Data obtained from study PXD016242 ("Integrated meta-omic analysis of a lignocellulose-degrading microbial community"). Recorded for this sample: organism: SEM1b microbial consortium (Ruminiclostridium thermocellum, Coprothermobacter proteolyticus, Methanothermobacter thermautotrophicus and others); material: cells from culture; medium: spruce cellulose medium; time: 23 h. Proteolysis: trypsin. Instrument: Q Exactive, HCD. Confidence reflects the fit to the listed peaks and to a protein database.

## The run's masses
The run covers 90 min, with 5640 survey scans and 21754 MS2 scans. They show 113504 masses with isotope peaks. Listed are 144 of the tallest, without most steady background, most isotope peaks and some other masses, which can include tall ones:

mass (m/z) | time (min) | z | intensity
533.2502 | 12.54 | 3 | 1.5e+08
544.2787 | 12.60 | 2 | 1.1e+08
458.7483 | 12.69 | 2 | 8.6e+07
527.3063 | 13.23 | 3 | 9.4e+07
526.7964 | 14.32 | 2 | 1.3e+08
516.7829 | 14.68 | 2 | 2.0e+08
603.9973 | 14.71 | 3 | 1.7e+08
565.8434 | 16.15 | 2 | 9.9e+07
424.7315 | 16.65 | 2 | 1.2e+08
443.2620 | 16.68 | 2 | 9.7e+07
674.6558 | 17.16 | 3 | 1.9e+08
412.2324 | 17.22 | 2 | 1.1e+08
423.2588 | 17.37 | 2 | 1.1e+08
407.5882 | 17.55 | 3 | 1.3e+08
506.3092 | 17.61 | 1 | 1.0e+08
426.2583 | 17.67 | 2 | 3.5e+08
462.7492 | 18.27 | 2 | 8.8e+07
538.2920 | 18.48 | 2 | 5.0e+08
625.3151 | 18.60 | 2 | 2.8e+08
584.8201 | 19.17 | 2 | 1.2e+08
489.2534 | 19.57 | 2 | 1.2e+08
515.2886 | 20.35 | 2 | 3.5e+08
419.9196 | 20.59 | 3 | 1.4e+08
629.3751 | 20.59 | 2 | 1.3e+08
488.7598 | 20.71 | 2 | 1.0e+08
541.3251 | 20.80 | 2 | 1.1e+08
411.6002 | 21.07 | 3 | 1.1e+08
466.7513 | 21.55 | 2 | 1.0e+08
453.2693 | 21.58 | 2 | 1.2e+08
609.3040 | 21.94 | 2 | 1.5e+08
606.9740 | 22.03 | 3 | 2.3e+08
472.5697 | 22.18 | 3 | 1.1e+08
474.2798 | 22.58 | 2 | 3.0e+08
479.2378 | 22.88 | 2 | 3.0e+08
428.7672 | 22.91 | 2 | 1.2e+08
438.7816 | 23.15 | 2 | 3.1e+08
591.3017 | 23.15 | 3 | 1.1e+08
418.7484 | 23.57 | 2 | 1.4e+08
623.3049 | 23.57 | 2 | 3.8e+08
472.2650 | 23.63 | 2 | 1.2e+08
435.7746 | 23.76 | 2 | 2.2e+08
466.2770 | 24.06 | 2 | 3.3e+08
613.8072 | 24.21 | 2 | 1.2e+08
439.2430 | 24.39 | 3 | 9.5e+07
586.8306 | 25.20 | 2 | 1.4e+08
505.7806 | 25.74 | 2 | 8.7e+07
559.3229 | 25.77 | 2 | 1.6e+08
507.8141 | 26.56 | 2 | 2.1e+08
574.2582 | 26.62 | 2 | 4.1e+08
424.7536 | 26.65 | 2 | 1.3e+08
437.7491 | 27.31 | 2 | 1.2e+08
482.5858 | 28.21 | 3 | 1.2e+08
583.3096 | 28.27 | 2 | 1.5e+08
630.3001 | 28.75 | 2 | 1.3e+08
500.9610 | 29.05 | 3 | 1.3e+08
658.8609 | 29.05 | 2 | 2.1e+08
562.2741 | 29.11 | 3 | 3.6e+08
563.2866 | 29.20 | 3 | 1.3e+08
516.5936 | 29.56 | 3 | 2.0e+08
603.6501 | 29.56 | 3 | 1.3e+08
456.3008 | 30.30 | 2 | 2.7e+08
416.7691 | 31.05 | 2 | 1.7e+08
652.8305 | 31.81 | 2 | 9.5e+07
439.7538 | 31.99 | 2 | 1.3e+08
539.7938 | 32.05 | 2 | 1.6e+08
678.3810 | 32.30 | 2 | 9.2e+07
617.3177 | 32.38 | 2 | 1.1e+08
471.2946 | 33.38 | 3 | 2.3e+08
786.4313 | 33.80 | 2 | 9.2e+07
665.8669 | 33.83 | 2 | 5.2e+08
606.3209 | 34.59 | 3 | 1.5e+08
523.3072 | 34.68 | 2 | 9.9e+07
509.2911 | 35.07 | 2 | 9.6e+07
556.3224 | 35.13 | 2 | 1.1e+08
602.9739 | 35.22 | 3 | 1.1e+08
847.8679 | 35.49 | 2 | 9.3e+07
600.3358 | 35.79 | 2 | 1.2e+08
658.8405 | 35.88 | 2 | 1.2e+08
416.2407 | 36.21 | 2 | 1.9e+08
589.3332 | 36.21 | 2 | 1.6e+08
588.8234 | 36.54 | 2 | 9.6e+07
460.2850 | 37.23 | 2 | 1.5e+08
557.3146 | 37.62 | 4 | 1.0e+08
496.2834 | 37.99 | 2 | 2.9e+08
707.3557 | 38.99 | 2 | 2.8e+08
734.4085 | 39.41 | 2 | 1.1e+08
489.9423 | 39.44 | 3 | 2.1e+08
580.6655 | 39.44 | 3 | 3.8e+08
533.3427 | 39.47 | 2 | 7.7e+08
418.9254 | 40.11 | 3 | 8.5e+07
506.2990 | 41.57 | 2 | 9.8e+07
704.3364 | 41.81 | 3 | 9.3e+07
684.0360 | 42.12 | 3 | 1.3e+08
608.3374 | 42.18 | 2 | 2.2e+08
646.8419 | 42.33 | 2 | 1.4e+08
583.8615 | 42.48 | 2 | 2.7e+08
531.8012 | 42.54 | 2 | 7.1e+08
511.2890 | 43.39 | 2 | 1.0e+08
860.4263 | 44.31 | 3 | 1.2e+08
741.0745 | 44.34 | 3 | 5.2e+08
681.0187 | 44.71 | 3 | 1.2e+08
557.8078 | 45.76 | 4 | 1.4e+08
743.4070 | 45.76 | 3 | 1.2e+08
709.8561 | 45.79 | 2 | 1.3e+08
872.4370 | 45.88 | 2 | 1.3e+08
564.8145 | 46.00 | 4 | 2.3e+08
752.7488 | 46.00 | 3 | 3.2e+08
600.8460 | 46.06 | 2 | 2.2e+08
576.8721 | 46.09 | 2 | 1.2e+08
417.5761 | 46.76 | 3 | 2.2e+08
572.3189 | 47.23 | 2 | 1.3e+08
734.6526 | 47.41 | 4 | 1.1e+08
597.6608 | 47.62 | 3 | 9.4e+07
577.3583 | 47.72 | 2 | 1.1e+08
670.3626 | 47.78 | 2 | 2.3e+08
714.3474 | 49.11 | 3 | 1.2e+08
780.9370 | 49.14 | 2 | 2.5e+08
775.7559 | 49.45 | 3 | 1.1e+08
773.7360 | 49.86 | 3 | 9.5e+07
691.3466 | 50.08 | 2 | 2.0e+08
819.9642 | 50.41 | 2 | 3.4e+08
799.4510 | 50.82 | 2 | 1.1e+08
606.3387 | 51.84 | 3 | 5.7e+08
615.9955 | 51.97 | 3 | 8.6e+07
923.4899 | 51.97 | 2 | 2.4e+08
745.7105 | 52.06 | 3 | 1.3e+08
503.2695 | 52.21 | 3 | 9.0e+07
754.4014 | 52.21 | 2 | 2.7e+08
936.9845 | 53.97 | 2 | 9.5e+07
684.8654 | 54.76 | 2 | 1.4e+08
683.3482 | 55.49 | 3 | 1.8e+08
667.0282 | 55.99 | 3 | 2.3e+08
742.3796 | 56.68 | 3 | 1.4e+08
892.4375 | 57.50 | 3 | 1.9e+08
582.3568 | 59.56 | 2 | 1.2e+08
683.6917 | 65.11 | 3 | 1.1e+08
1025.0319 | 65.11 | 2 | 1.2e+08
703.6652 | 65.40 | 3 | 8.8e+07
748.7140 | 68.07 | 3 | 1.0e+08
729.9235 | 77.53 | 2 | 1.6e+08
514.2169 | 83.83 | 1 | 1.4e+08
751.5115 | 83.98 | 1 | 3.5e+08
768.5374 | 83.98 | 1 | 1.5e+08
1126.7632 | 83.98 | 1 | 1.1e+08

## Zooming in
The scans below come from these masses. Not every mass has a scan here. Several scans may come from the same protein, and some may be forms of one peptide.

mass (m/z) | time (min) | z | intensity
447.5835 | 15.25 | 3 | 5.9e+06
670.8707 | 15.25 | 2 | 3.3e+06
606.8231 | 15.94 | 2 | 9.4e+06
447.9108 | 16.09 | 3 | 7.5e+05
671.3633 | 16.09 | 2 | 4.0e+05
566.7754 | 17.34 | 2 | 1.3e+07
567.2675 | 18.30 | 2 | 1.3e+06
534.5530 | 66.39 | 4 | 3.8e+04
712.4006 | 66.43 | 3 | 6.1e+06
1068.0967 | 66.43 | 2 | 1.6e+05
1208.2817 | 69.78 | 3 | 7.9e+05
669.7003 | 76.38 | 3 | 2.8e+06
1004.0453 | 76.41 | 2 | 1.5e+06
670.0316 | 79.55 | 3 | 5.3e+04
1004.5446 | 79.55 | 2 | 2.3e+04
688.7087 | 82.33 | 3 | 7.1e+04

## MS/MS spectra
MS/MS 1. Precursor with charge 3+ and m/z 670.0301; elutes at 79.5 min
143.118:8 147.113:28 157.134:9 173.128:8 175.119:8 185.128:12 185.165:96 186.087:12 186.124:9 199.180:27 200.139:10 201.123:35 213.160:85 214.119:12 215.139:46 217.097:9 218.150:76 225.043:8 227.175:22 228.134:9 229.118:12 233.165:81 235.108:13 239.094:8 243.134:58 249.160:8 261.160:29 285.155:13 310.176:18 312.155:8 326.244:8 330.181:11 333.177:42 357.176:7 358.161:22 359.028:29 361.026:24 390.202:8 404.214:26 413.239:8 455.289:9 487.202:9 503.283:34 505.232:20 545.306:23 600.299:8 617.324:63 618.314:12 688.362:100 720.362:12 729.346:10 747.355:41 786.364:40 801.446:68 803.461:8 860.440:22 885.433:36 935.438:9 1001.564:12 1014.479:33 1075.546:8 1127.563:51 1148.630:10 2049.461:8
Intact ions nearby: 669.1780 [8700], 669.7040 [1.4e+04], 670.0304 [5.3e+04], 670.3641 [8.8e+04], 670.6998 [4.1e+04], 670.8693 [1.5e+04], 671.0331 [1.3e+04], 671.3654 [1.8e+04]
Match: FIEN[+0.9840]LEIFSLLANVADAK
Confidence: 0.99
From: O-acetylhomoserine/O-acetylserine sulfhydrylase (Cthe_1842, A3DGI4, Acetivibrio thermocellus)
Annotated peaks: 688.362 y7; 233.165 a2; 218.150 y2; 801.446 y8; 617.324 y6; 243.134 internal-IE; 215.139 internal-IE-CO; 333.177 y3; 747.355 b6; 201.123 y2-NH3; 503.283 y5; 261.160 b2; 147.113 y1; 199.180 internal-LL-CO; 404.214 y4; 227.175 internal-LL; 358.161 internal-IEN[+0.9840]; 860.440 b7; 505.232 b4; 235.108 internal-FS; 285.155 internal-ANV; 185.128 internal-LA; 1001.564 y10; 186.087 internal-AN; 229.118 internal-N[+0.9840]L; 618.314 b5; 214.119 internal-NV; 729.346 b6-H2O; 200.139 y2-H2O; 1148.630 y11; 186.124 internal-NV-CO; 217.097 internal-FS-H2O; 487.202 internal-EN[+0.9840]LE; 157.134 internal-LA-CO; 600.299 b5-H2O; 390.202 b3; 357.176 internal-VADA

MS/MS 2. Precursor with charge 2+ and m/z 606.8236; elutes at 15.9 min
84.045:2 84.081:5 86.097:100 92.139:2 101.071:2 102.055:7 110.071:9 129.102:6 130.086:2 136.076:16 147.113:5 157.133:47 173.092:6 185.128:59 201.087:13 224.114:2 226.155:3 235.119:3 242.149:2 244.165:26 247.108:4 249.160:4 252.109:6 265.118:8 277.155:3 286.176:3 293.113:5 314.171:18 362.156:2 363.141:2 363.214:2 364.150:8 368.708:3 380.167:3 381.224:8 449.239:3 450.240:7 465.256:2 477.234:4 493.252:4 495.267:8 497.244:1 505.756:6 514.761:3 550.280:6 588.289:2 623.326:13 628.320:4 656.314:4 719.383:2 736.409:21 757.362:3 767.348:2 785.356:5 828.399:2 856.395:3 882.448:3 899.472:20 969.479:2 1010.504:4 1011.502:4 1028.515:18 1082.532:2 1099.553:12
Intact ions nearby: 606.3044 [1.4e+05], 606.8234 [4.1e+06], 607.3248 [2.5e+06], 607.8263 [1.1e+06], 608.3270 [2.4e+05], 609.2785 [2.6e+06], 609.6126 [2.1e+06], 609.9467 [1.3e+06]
Match: IAEYLQNHPK
Confidence: 0.99
From: O-acetylhomoserine/O-acetylserine sulfhydrylase (Cthe_1842, A3DGI4, Acetivibrio thermocellus)
Annotated peaks: 86.097 immonium L/I; 185.128 b2; 157.133 a2; 244.165 y2; 736.409 y6; 899.472 y7; 314.171 b3; 1028.515 y8; 136.076 immonium Y; 623.326 y5; 201.087 internal-AE; 1099.553 y9; 110.071 immonium H; 265.118 internal-EY-CO; 495.267 y4; 364.150 internal-AEY; 381.224 y3; 102.055 immonium E; 450.240 y7^2; 505.756 y8-H2O^2; 550.280 y9^2; 252.109 internal-NH; 129.102 y1-H2O; 173.092 internal-AE-CO; 84.081 immonium K-NH3; 293.113 internal-EY; 147.113 y1; 477.234 b4; 1011.502 y8-H2O+i; 493.252 internal-LQNH; 249.160 internal-YL-CO; 1010.504 y8-H2O; 380.167 internal-QNH; 226.155 y2-H2O; 235.119 internal-HP; 368.708 y6^2; 449.239 a4; 277.155 internal-YL; 882.448 y7-NH3; 514.761 y8^2; 286.176 a3; 130.086 y1-NH3; 101.071 immonium Q; 224.114 internal-NH-CO; 84.045 immonium E-H2O; 363.214 y3-H2O; 242.149 internal-LQ; 969.479 b8; 719.383 y6-NH3; 1082.532 y9-NH3

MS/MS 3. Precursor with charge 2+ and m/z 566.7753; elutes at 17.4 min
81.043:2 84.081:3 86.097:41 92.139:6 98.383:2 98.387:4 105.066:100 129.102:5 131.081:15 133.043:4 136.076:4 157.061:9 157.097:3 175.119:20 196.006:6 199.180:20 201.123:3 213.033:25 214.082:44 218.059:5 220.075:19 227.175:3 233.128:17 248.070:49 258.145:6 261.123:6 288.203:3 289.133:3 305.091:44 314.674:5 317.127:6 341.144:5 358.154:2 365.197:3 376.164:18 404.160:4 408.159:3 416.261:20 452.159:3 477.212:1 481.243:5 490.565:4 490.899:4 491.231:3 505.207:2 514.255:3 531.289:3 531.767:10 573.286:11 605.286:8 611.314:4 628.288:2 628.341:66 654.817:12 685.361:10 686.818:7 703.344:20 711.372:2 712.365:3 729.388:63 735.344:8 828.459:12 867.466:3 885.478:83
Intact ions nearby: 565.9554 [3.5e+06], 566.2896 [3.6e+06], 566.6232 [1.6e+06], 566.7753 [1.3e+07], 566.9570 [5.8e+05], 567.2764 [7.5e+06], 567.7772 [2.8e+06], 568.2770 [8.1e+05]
Match: SC[+57.0215]GVTPDQIR
Confidence: 0.99
From: O-acetylhomoserine/O-acetylserine sulfhydrylase (Cthe_1842, A3DGI4, Acetivibrio thermocellus)
Annotated peaks: 885.478 y8; 628.341 y5; 729.388 y6; 248.070 b2; 305.091 b3; 86.097 immonium L/I; 416.261 y3; 175.119 y1; 220.075 a2; 376.164 a4; 828.459 y7; 258.145 internal-GVT; 317.127 internal-C[+57.0215]GV; 129.102 internal-GV-CO; 218.059 internal-C[+57.0215]G; 314.674 y5^2; 341.144 internal-PDQ; 404.160 b4; 611.314 y5-NH3; 133.043 immonium C(cam); 712.365 y6-NH3; 201.123 internal-VT; 157.097 internal-GV; 531.289 y4; 365.197 y6^2; 288.203 y2; 867.466 y8-H2O; 505.207 b5; 711.372 y6-H2O; 477.212 a5

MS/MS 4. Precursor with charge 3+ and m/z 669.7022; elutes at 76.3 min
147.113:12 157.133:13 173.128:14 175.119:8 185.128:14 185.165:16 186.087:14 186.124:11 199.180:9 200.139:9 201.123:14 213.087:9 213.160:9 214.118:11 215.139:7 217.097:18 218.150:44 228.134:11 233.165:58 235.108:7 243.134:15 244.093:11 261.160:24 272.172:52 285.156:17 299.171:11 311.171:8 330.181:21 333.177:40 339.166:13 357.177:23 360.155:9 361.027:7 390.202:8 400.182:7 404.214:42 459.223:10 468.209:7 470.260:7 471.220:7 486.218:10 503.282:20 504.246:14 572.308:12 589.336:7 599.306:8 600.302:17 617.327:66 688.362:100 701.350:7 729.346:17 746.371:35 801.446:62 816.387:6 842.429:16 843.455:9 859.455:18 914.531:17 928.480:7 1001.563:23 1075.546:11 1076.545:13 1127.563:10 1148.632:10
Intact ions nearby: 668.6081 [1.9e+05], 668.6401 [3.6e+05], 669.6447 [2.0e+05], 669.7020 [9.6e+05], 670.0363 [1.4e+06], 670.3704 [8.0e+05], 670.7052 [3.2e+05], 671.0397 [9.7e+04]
Relative to scan 1, this peptide measures about 0.98 Da lighter. Shared peaks include that scan's y2, y3, y4, y5, y7, y8, y10 and y11. Moved by the same mass: scan 1's b4 to 504.246, b5 to 617.327, b6 to 746.371, b7 to 859.455.
Match: FIENLEIFSLLANVADAK
Confidence: 0.99
From: O-acetylhomoserine/O-acetylserine sulfhydrylase (Cthe_1842, A3DGI4, Acetivibrio thermocellus)
Annotated peaks: 688.362 y7; 617.327 b5; 801.446 y8; 233.165 a2; 218.150 y2; 404.214 y4; 333.177 y3; 746.371 b6; 261.160 b2; 1001.563 y10; 357.177 internal-IEN; 503.282 y5; 217.097 internal-FS-H2O; 859.455 b7; 600.302 b5-NH3; 729.346 b6-NH3; 914.531 y9; 285.156 internal-ANV; 842.429 b7-NH3; 243.134 internal-IE; 504.246 b4; 185.128 internal-LA; 201.123 y2-NH3; 186.087 internal-AN; 339.166 internal-IEN-H2O; 1076.545 b9-H2O+i; 157.133 internal-LA-CO; 147.113 y1; 299.171 internal-LAN; 214.118 internal-NV; 1075.546 b9-H2O; 228.134 internal-NL; 244.093 internal-EN; 186.124 internal-NV-CO; 486.218 internal-ENLE; 1148.632 y11; 200.139 y2-H2O; 390.202 b3; 235.108 internal-FS; 470.260 internal-IENL; 589.336 a5; 400.182 internal-NVAD; 215.139 internal-IE-CO

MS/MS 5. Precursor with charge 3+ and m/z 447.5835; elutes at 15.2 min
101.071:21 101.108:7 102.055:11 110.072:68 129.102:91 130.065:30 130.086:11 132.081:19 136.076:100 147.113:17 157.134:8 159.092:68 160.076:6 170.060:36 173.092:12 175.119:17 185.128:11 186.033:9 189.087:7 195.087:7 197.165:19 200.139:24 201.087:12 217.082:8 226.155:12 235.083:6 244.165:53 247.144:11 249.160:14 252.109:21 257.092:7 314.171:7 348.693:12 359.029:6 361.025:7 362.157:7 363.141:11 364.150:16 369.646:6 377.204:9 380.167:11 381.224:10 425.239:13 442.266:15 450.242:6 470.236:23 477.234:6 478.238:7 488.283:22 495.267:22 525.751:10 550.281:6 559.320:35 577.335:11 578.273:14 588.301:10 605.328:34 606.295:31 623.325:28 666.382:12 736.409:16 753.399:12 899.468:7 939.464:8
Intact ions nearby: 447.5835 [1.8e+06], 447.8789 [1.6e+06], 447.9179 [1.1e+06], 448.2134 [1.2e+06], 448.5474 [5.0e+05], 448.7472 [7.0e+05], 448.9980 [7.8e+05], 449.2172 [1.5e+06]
Against scan 2, the neutral mass is about 128.10 Da heavier. Shared peaks include scan 2's y2, y3, y4, y5, y6, y7, y7^2 and y9^2. Moved by the same mass: that scan's b3 to 442.266 (b4 here), b4 to 605.328 (b5 here).
Match: KIAEYLQNHPK
Confidence: 0.99
From: O-acetylhomoserine/O-acetylserine sulfhydrylase (Cthe_1842, A3DGI4, Acetivibrio thermocellus)
Annotated peaks: 136.076 immonium Y; 129.102 y1-H2O; 110.072 immonium H; 244.165 y2; 605.328 b5; 606.295 y5-NH3; 623.325 y5; 495.267 y4; 101.071 immonium Q; 147.113 y1; 736.409 y6; 364.150 internal-AEY; 442.266 b4; 425.239 b4-NH3; 226.155 y2-H2O; 102.055 immonium E; 380.167 internal-QNH; 577.335 a5; 130.086 y1-NH3; 381.224 y3; 588.301 b5-NH3; 314.171 internal-IAE; 899.468 y7; 101.108 a1; 478.238 y4-NH3; 550.281 y9^2; 450.242 y7^2; 477.234 internal-IAEY
Likely co-fragmented peptide: WSEGEGHAAIER/3 at m/z 447.88, with 175.119 y1; 488.283 y4; 559.320 y5; 753.399 y7; 939.464 y9

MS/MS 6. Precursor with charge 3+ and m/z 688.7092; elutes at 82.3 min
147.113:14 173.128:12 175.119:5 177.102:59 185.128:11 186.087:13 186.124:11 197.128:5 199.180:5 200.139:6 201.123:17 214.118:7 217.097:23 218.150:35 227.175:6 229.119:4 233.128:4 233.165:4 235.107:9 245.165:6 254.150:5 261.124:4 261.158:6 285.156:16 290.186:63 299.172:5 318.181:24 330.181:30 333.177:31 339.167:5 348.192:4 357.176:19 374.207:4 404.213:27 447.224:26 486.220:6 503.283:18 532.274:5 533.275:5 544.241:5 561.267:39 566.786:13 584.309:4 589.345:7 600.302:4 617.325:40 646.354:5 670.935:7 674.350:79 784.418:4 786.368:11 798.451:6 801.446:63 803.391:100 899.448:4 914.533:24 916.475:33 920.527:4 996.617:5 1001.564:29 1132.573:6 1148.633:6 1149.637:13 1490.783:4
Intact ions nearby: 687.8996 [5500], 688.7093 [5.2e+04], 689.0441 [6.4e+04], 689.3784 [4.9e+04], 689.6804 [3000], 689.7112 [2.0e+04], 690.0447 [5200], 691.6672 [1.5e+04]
Compared with scan 4, this peptide measures about 57.02 Da heavier. Recurring here: that scan's y2, y3, y4, y5, y8, y9, y10 and y11. Shifted by that mass: that scan's b2 to 318.181, b3 to 447.224, b4 to 561.267, b5 to 674.350, b6 to 803.391.
Match: [+57.0215]-FIENLEIFSLLANVADAK
Confidence: 0.70
From: O-acetylhomoserine/O-acetylserine sulfhydrylase (Cthe_1842, A3DGI4, Acetivibrio thermocellus), if the peptide is right
Annotated peaks: 803.391 b6; 674.350 b5; 290.186 a2; 801.446 y8; 177.102 a1; 617.325 y6; 561.267 b4; 218.150 y2; 916.475 b7; 333.177 y3; 330.181 internal-IFS-H2O; 1001.564 y10; 404.213 y4; 447.224 b3; 914.533 y9; 318.181 b2; 217.097 internal-FS-H2O; 357.176 internal-IEN; 503.283 y5; 201.123 y2-NH3; 285.156 internal-ANV; 147.113 y1; 186.087 internal-AN; 786.368 b6-NH3; 185.128 internal-LA; 186.124 internal-NV-CO; 235.107 internal-FS; 214.118 internal-NV; 1132.573 b9-H2O; 227.175 internal-LL; 486.220 internal-ENLE; 200.139 y2-H2O; 261.158 internal-IF; 1148.633 y11; 299.172 internal-LAN; 533.275 a4; 199.180 internal-LL-CO; 544.241 b4-NH3; 339.167 internal-IEN-H2O; 646.354 a5; 600.302 y6-NH3; 899.448 b7-NH3; 348.192 internal-IFS; 784.418 y8-NH3; 233.165 internal-IF-CO

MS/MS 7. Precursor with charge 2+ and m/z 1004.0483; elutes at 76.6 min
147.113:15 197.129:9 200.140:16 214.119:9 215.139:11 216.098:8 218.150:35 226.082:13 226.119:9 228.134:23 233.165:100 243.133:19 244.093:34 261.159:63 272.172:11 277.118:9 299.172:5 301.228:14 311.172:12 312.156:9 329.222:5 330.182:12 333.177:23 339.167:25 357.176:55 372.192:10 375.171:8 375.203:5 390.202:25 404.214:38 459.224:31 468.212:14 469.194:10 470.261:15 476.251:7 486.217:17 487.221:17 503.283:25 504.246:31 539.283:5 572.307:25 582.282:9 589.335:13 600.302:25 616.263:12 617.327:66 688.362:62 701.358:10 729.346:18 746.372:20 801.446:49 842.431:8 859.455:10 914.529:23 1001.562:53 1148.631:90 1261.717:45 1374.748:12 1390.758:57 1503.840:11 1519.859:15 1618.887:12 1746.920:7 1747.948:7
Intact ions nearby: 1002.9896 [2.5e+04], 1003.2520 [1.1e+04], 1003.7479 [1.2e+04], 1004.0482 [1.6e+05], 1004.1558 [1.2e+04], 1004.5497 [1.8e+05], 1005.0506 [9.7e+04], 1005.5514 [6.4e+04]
The same neutral mass as scan 4, in a different charge state and at about the same time. The peaks in common include that scan's y3, y4, y5, y7, y8, y9, y10 and y11.
Match: FIENLEIFSLLANVADAK
Confidence: 0.99
From: O-acetylhomoserine/O-acetylserine sulfhydrylase (Cthe_1842, A3DGI4, Acetivibrio thermocellus)
Annotated peaks: 233.165 a2; 1148.631 y11; 617.327 b5; 261.159 b2; 688.362 y7; 1390.758 b12; 357.176 internal-IEN; 1001.562 y10; 801.446 y8; 1261.717 y12; 404.214 y4; 218.150 y2; 244.093 internal-EN; 504.246 b4; 390.202 b3; 600.302 b5-NH3; 339.167 internal-IEN-H2O; 503.283 y5; 333.177 y3; 228.134 internal-NL; 914.529 y9; 746.372 b6; 243.133 internal-IE; 729.346 b6-NH3; 487.221 b4-NH3; 486.217 internal-ENLE; 200.140 y2-H2O; 470.261 internal-IENL; 147.113 y1; 589.335 a5; 226.082 internal-EN-H2O; 1503.840 y14; 215.139 internal-IE-CO; 372.192 b3-H2O; 859.455 b7; 214.119 internal-NV; 216.098 internal-EN-CO; 842.431 b7-NH3; 476.251 a4; 1746.920 y16; 299.172 internal-LAN

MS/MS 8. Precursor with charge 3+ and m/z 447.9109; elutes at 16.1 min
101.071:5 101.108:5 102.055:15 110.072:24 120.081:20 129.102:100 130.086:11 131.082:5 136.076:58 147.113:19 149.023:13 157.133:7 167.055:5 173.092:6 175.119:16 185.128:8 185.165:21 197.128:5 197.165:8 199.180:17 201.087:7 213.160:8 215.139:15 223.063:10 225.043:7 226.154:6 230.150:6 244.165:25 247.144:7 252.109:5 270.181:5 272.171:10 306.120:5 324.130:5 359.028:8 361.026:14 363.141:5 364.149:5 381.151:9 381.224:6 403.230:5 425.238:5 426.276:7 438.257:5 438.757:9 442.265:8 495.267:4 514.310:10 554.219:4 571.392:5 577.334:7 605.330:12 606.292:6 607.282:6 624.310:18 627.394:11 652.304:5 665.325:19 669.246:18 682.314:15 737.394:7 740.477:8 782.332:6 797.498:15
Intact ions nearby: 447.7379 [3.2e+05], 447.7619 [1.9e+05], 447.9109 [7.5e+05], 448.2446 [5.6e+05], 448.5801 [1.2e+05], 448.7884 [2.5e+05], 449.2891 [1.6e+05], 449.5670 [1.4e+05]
Relative to scan 5, the neutral mass is about 0.98 Da heavier. Recurring here: that scan's b4, b5, y1, y2, y3 and y4. Moved by the same mass: scan 5's y5 to 624.310, y6 to 737.394.
Match: KIAEYLQ[+0.9840]NHPK
Confidence: 0.90
Other candidates: KIAEYLQN[+0.9840]HPK, 0.10
From: O-acetylhomoserine/O-acetylserine sulfhydrylase (Cthe_1842, A3DGI4, Acetivibrio thermocellus)
Annotated peaks for the first candidate: 129.102 y1-H2O; 136.076 immonium Y; 244.165 y2; 110.072 immonium H; 147.113 y1; 624.310 y5; 102.055 immonium E; 605.330 b5; 130.086 y1-NH3; 381.151 internal-Q[+0.9840]NH; 442.265 b4; 577.334 a5; 737.394 y6; 607.282 y5-NH3; 226.154 y2-H2O; 381.224 y3; 101.108 a1; 425.238 b4-NH3; 364.149 internal-AEY; 495.267 y4

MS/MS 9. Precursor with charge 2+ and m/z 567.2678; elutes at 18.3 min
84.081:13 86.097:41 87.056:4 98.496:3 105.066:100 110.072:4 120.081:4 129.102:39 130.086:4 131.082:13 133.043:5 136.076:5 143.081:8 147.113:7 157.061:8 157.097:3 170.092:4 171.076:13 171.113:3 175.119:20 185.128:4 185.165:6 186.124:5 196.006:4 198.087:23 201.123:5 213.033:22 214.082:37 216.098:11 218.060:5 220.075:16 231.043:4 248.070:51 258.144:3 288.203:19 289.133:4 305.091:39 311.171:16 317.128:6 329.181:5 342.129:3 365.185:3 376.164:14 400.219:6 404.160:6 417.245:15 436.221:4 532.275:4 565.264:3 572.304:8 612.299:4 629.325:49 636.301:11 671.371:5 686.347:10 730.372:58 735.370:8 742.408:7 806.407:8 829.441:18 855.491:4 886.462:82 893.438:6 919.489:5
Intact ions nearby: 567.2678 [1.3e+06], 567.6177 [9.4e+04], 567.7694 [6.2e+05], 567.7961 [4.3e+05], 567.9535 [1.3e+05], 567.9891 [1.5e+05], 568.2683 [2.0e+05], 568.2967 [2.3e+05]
Relative to scan 3, the neutral mass is about 0.98 Da heavier. The peaks in common include scan 3's b2, b3, b4, y1 and y2. Moved by the same mass: that scan's y3 to 417.245, y4 to 532.275, y5 to 629.325, y6 to 730.372, y7 to 829.441.
Match: SC[+57.0215]GVTPDQ[+0.9840]IR
Confidence: 0.99
From: O-acetylhomoserine/O-acetylserine sulfhydrylase (Cthe_1842, A3DGI4, Acetivibrio thermocellus)
Annotated peaks: 886.462 y8; 730.372 y6; 248.070 b2; 629.325 y5; 86.097 immonium L/I; 305.091 b3; 129.102 internal-GV-CO; 175.119 y1; 288.203 y2; 829.441 y7; 220.075 a2; 417.245 y3; 376.164 a4; 400.219 y3-NH3; 404.160 b4; 317.128 internal-C[+57.0215]GV; 201.123 internal-VT; 133.043 immonium C(cam); 218.060 internal-C[+57.0215]G; 612.299 y5-NH3; 532.275 y4; 258.144 internal-GVT; 342.129 internal-PDQ[+0.9840]; 157.097 internal-GV

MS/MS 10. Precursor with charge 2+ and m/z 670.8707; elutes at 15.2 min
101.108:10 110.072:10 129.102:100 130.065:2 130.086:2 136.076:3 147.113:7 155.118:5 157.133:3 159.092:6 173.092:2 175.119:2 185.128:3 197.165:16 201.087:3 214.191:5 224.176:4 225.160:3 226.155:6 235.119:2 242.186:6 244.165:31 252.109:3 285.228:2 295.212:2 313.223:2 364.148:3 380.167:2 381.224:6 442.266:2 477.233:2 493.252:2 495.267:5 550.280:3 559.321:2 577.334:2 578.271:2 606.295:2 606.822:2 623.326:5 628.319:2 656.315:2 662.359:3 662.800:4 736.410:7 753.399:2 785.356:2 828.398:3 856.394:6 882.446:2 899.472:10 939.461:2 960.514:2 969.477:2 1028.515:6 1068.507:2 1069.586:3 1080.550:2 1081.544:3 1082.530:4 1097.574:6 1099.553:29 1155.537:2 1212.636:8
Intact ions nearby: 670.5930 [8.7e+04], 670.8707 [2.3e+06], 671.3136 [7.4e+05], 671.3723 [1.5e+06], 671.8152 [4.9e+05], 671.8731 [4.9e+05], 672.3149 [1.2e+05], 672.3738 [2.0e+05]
Same neutral mass as scan 5, in a different charge state and at about the same time. The peaks in common include that scan's y1, y2, y3, y4, y5, y6, y7 and y9^2.
Match: KIAEYLQNHPK
Confidence: 0.99
From: O-acetylhomoserine/O-acetylserine sulfhydrylase (Cthe_1842, A3DGI4, Acetivibrio thermocellus)
Annotated peaks: 129.102 y1-H2O; 244.165 y2; 1099.553 y9; 110.072 immonium H; 101.108 a1; 899.472 y7; 1212.636 y10; 736.410 y6; 147.113 y1; 226.155 y2-H2O; 1028.515 y8; 242.186 b2; 1097.574 b9; 381.224 y3; 214.191 a2; 623.326 y5; 495.267 y4; 1082.530 y9-NH3; 224.176 b2-H2O; 136.076 immonium Y; 157.133 internal-IA-CO; 201.087 internal-AE; 662.359 p-NH3^2; 185.128 internal-IA; 252.109 internal-NH; 364.148 internal-AEY; 1081.544 y9-H2O; 225.160 b2-NH3; 550.280 y9^2; 606.295 y5-NH3; 313.223 b3; 235.119 internal-HP; 285.228 a3; 295.212 b3-H2O; 130.086 y1-NH3; 380.167 internal-QNH; 960.514 b8; 606.822 y10^2; 477.233 internal-IAEY; 1080.550 b9-NH3; 882.446 y7-NH3; 173.092 internal-AE-CO; 493.252 internal-LQNH; 442.266 b4
Likely co-fragmented peptide: WSEGEGHAAIER/2 at m/z 671.31, with 175.119 y1; 559.321 y5; 753.399 y7; 939.461 y9; 1068.507 y10; 1155.537 y11

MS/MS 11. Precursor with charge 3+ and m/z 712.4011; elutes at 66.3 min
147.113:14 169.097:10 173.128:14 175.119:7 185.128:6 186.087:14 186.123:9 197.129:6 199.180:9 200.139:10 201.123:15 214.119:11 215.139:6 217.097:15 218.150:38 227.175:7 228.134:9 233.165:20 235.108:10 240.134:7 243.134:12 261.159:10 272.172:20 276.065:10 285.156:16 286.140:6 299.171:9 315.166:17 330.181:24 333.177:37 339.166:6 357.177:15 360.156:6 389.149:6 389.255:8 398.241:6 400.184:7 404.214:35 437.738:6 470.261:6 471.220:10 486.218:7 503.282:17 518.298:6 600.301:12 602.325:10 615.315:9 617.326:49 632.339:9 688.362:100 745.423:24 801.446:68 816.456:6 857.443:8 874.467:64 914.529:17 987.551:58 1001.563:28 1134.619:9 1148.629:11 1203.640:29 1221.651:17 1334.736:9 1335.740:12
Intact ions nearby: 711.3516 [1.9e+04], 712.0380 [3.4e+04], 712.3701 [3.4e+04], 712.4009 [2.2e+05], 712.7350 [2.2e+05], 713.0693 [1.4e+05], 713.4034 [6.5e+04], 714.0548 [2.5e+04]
Relative to scan 4, the neutral mass is about 128.10 Da heavier. Recurring here: that scan's y3, y4, y5, y7, y8, y9, y10 and y11. Shifted by that mass: scan 4's b2 to 389.255 (b3 here), b3 to 518.298 (b4 here), b4 to 632.339 (b5 here), b5 to 745.423 (b6 here), b6 to 874.467 (b7 here).
Match: KFIENLEIFSLLANVADAK
Confidence: 0.99
From: O-acetylhomoserine/O-acetylserine sulfhydrylase (Cthe_1842, A3DGI4, Acetivibrio thermocellus)
Annotated peaks: 688.362 y7; 801.446 y8; 874.467 b7; 987.551 b8; 617.326 y6; 218.150 y2; 333.177 y3; 404.214 y4; 1203.640 b10-H2O; 1001.563 y10; 745.423 b6; 233.165 internal-FI-CO; 1221.651 b10; 315.166 y3-H2O; 914.529 y9; 503.282 y5; 285.156 internal-ANV; 357.177 internal-IEN; 217.097 internal-FS-H2O; 201.123 y2-NH3; 147.113 y1; 186.087 internal-AN; 243.134 internal-IE; 600.301 y6-NH3; 1335.740 b11+i; 1148.629 y11; 214.119 internal-NV; 200.139 y2-H2O; 602.325 b10-H2O^2; 261.159 internal-FI; 235.108 internal-FS; 299.171 internal-LAN; 1334.736 b11; 1134.619 b9; 632.339 b5; 186.123 b3-H2O^2; 199.180 internal-LL-CO; 615.315 b5-NH3; 228.134 internal-NL; 389.255 b3; 857.443 b7-NH3; 486.218 internal-ENLE; 227.175 internal-LL; 400.184 internal-NVAD; 215.139 internal-IE-CO; 470.261 internal-IENL; 518.298 b4; 286.140 internal-VAD; 185.128 internal-LA; 437.738 b7^2; 339.166 internal-IEN-H2O; 398.241 internal-LANV

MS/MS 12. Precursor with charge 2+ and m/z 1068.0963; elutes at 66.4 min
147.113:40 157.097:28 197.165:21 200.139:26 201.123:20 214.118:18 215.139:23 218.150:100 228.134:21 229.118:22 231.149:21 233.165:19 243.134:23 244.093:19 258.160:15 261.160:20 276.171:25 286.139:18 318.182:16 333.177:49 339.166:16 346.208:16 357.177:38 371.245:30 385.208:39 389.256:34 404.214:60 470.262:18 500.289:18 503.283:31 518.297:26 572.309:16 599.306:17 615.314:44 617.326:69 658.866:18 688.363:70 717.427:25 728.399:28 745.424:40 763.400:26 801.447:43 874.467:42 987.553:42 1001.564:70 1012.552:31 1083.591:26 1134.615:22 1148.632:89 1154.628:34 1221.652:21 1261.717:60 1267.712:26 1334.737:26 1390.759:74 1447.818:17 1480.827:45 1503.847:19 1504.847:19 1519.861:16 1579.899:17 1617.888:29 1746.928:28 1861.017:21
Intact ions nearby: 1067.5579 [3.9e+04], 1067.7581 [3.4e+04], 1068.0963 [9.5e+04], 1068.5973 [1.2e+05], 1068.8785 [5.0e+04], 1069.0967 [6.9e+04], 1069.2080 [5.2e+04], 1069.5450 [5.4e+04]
The same neutral mass as scan 11, at another charge and at about the same time. The peaks in common include scan 11's y3, y4, y5, y6, y7, y8, y10 and y11.
Match: KFIENLEIFSLLANVADAK
Confidence: 0.99
From: O-acetylhomoserine/O-acetylserine sulfhydrylase (Cthe_1842, A3DGI4, Acetivibrio thermocellus)
Annotated peaks: 218.150 y2; 1148.632 y11; 1390.759 y13; 1001.564 y10; 688.363 y7; 617.326 y6; 1261.717 y12; 404.214 y4; 333.177 y3; 615.314 b5-NH3; 801.447 y8; 874.467 b7; 987.553 b8; 147.113 y1; 745.424 b6; 357.177 internal-IEN; 389.256 b3; 503.283 y5; 371.245 b3-H2O; 1617.888 y15; 1746.928 y16; 728.399 b6-NH3; 1334.737 b11; 200.139 y2-H2O; 518.297 b4; 276.171 b2; 717.427 a6; 243.134 internal-IE; 215.139 internal-IE-CO; 1134.615 b9; 1221.652 b10; 228.134 internal-NL; 201.123 y2-NH3; 261.160 internal-FI; 1504.847 y14+i; 233.165 internal-FI-CO; 1503.847 y14; 244.093 internal-EN; 470.262 internal-IENL; 286.139 internal-VAD; 500.289 b4-H2O; 658.866 b11-H2O^2; 214.118 internal-NV; 1447.818 b12; 339.166 internal-IEN-H2O; 258.160 b2-H2O

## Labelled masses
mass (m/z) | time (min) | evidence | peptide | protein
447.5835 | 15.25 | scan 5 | KIAEYLQNHPK | O-acetylhomoserine/O-acetylserine sulfhydrylase (A3DGI4)
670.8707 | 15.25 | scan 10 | KIAEYLQNHPK | O-acetylhomoserine/O-acetylserine sulfhydrylase (A3DGI4)
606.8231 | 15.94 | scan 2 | IAEYLQNHPK | O-acetylhomoserine/O-acetylserine sulfhydrylase (A3DGI4)
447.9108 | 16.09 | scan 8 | KIAEYLQ[+0.9840]NHPK (site uncertain) | O-acetylhomoserine/O-acetylserine sulfhydrylase (A3DGI4)
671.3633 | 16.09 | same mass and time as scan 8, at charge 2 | KIAEYLQ[+0.9840]NHPK (site uncertain) | O-acetylhomoserine/O-acetylserine sulfhydrylase (A3DGI4)
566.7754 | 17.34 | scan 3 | SC[+57.0215]GVTPDQIR | O-acetylhomoserine/O-acetylserine sulfhydrylase (A3DGI4)
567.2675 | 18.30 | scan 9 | SC[+57.0215]GVTPDQ[+0.9840]IR | O-acetylhomoserine/O-acetylserine sulfhydrylase (A3DGI4)
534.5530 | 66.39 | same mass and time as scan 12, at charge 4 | KFIENLEIFSLLANVADAK | O-acetylhomoserine/O-acetylserine sulfhydrylase (A3DGI4)
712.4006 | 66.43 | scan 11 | KFIENLEIFSLLANVADAK | O-acetylhomoserine/O-acetylserine sulfhydrylase (A3DGI4)
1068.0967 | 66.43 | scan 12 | KFIENLEIFSLLANVADAK | O-acetylhomoserine/O-acetylserine sulfhydrylase (A3DGI4)
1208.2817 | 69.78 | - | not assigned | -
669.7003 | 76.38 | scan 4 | FIENLEIFSLLANVADAK | O-acetylhomoserine/O-acetylserine sulfhydrylase (A3DGI4)
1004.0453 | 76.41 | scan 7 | FIENLEIFSLLANVADAK | O-acetylhomoserine/O-acetylserine sulfhydrylase (A3DGI4)
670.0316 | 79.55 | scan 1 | FIEN[+0.9840]LEIFSLLANVADAK | O-acetylhomoserine/O-acetylserine sulfhydrylase (A3DGI4)
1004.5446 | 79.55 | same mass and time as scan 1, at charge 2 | FIEN[+0.9840]LEIFSLLANVADAK | O-acetylhomoserine/O-acetylserine sulfhydrylase (A3DGI4)
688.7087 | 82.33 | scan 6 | [+57.0215]-FIENLEIFSLLANVADAK (uncertain) | O-acetylhomoserine/O-acetylserine sulfhydrylase (A3DGI4), if the peptide is right

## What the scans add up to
- Scans 1, 2, 3, 4, 5, 7, 8, 9, 10, 11 and 12: 5 peptides of O-acetylhomoserine/O-acetylserine sulfhydrylase (Cthe_1842, A3DGI4, Acetivibrio thermocellus). These scans cover residues 304-314, 357-375 and 396-405 of its 430 residues. Scan 6 may belong here too.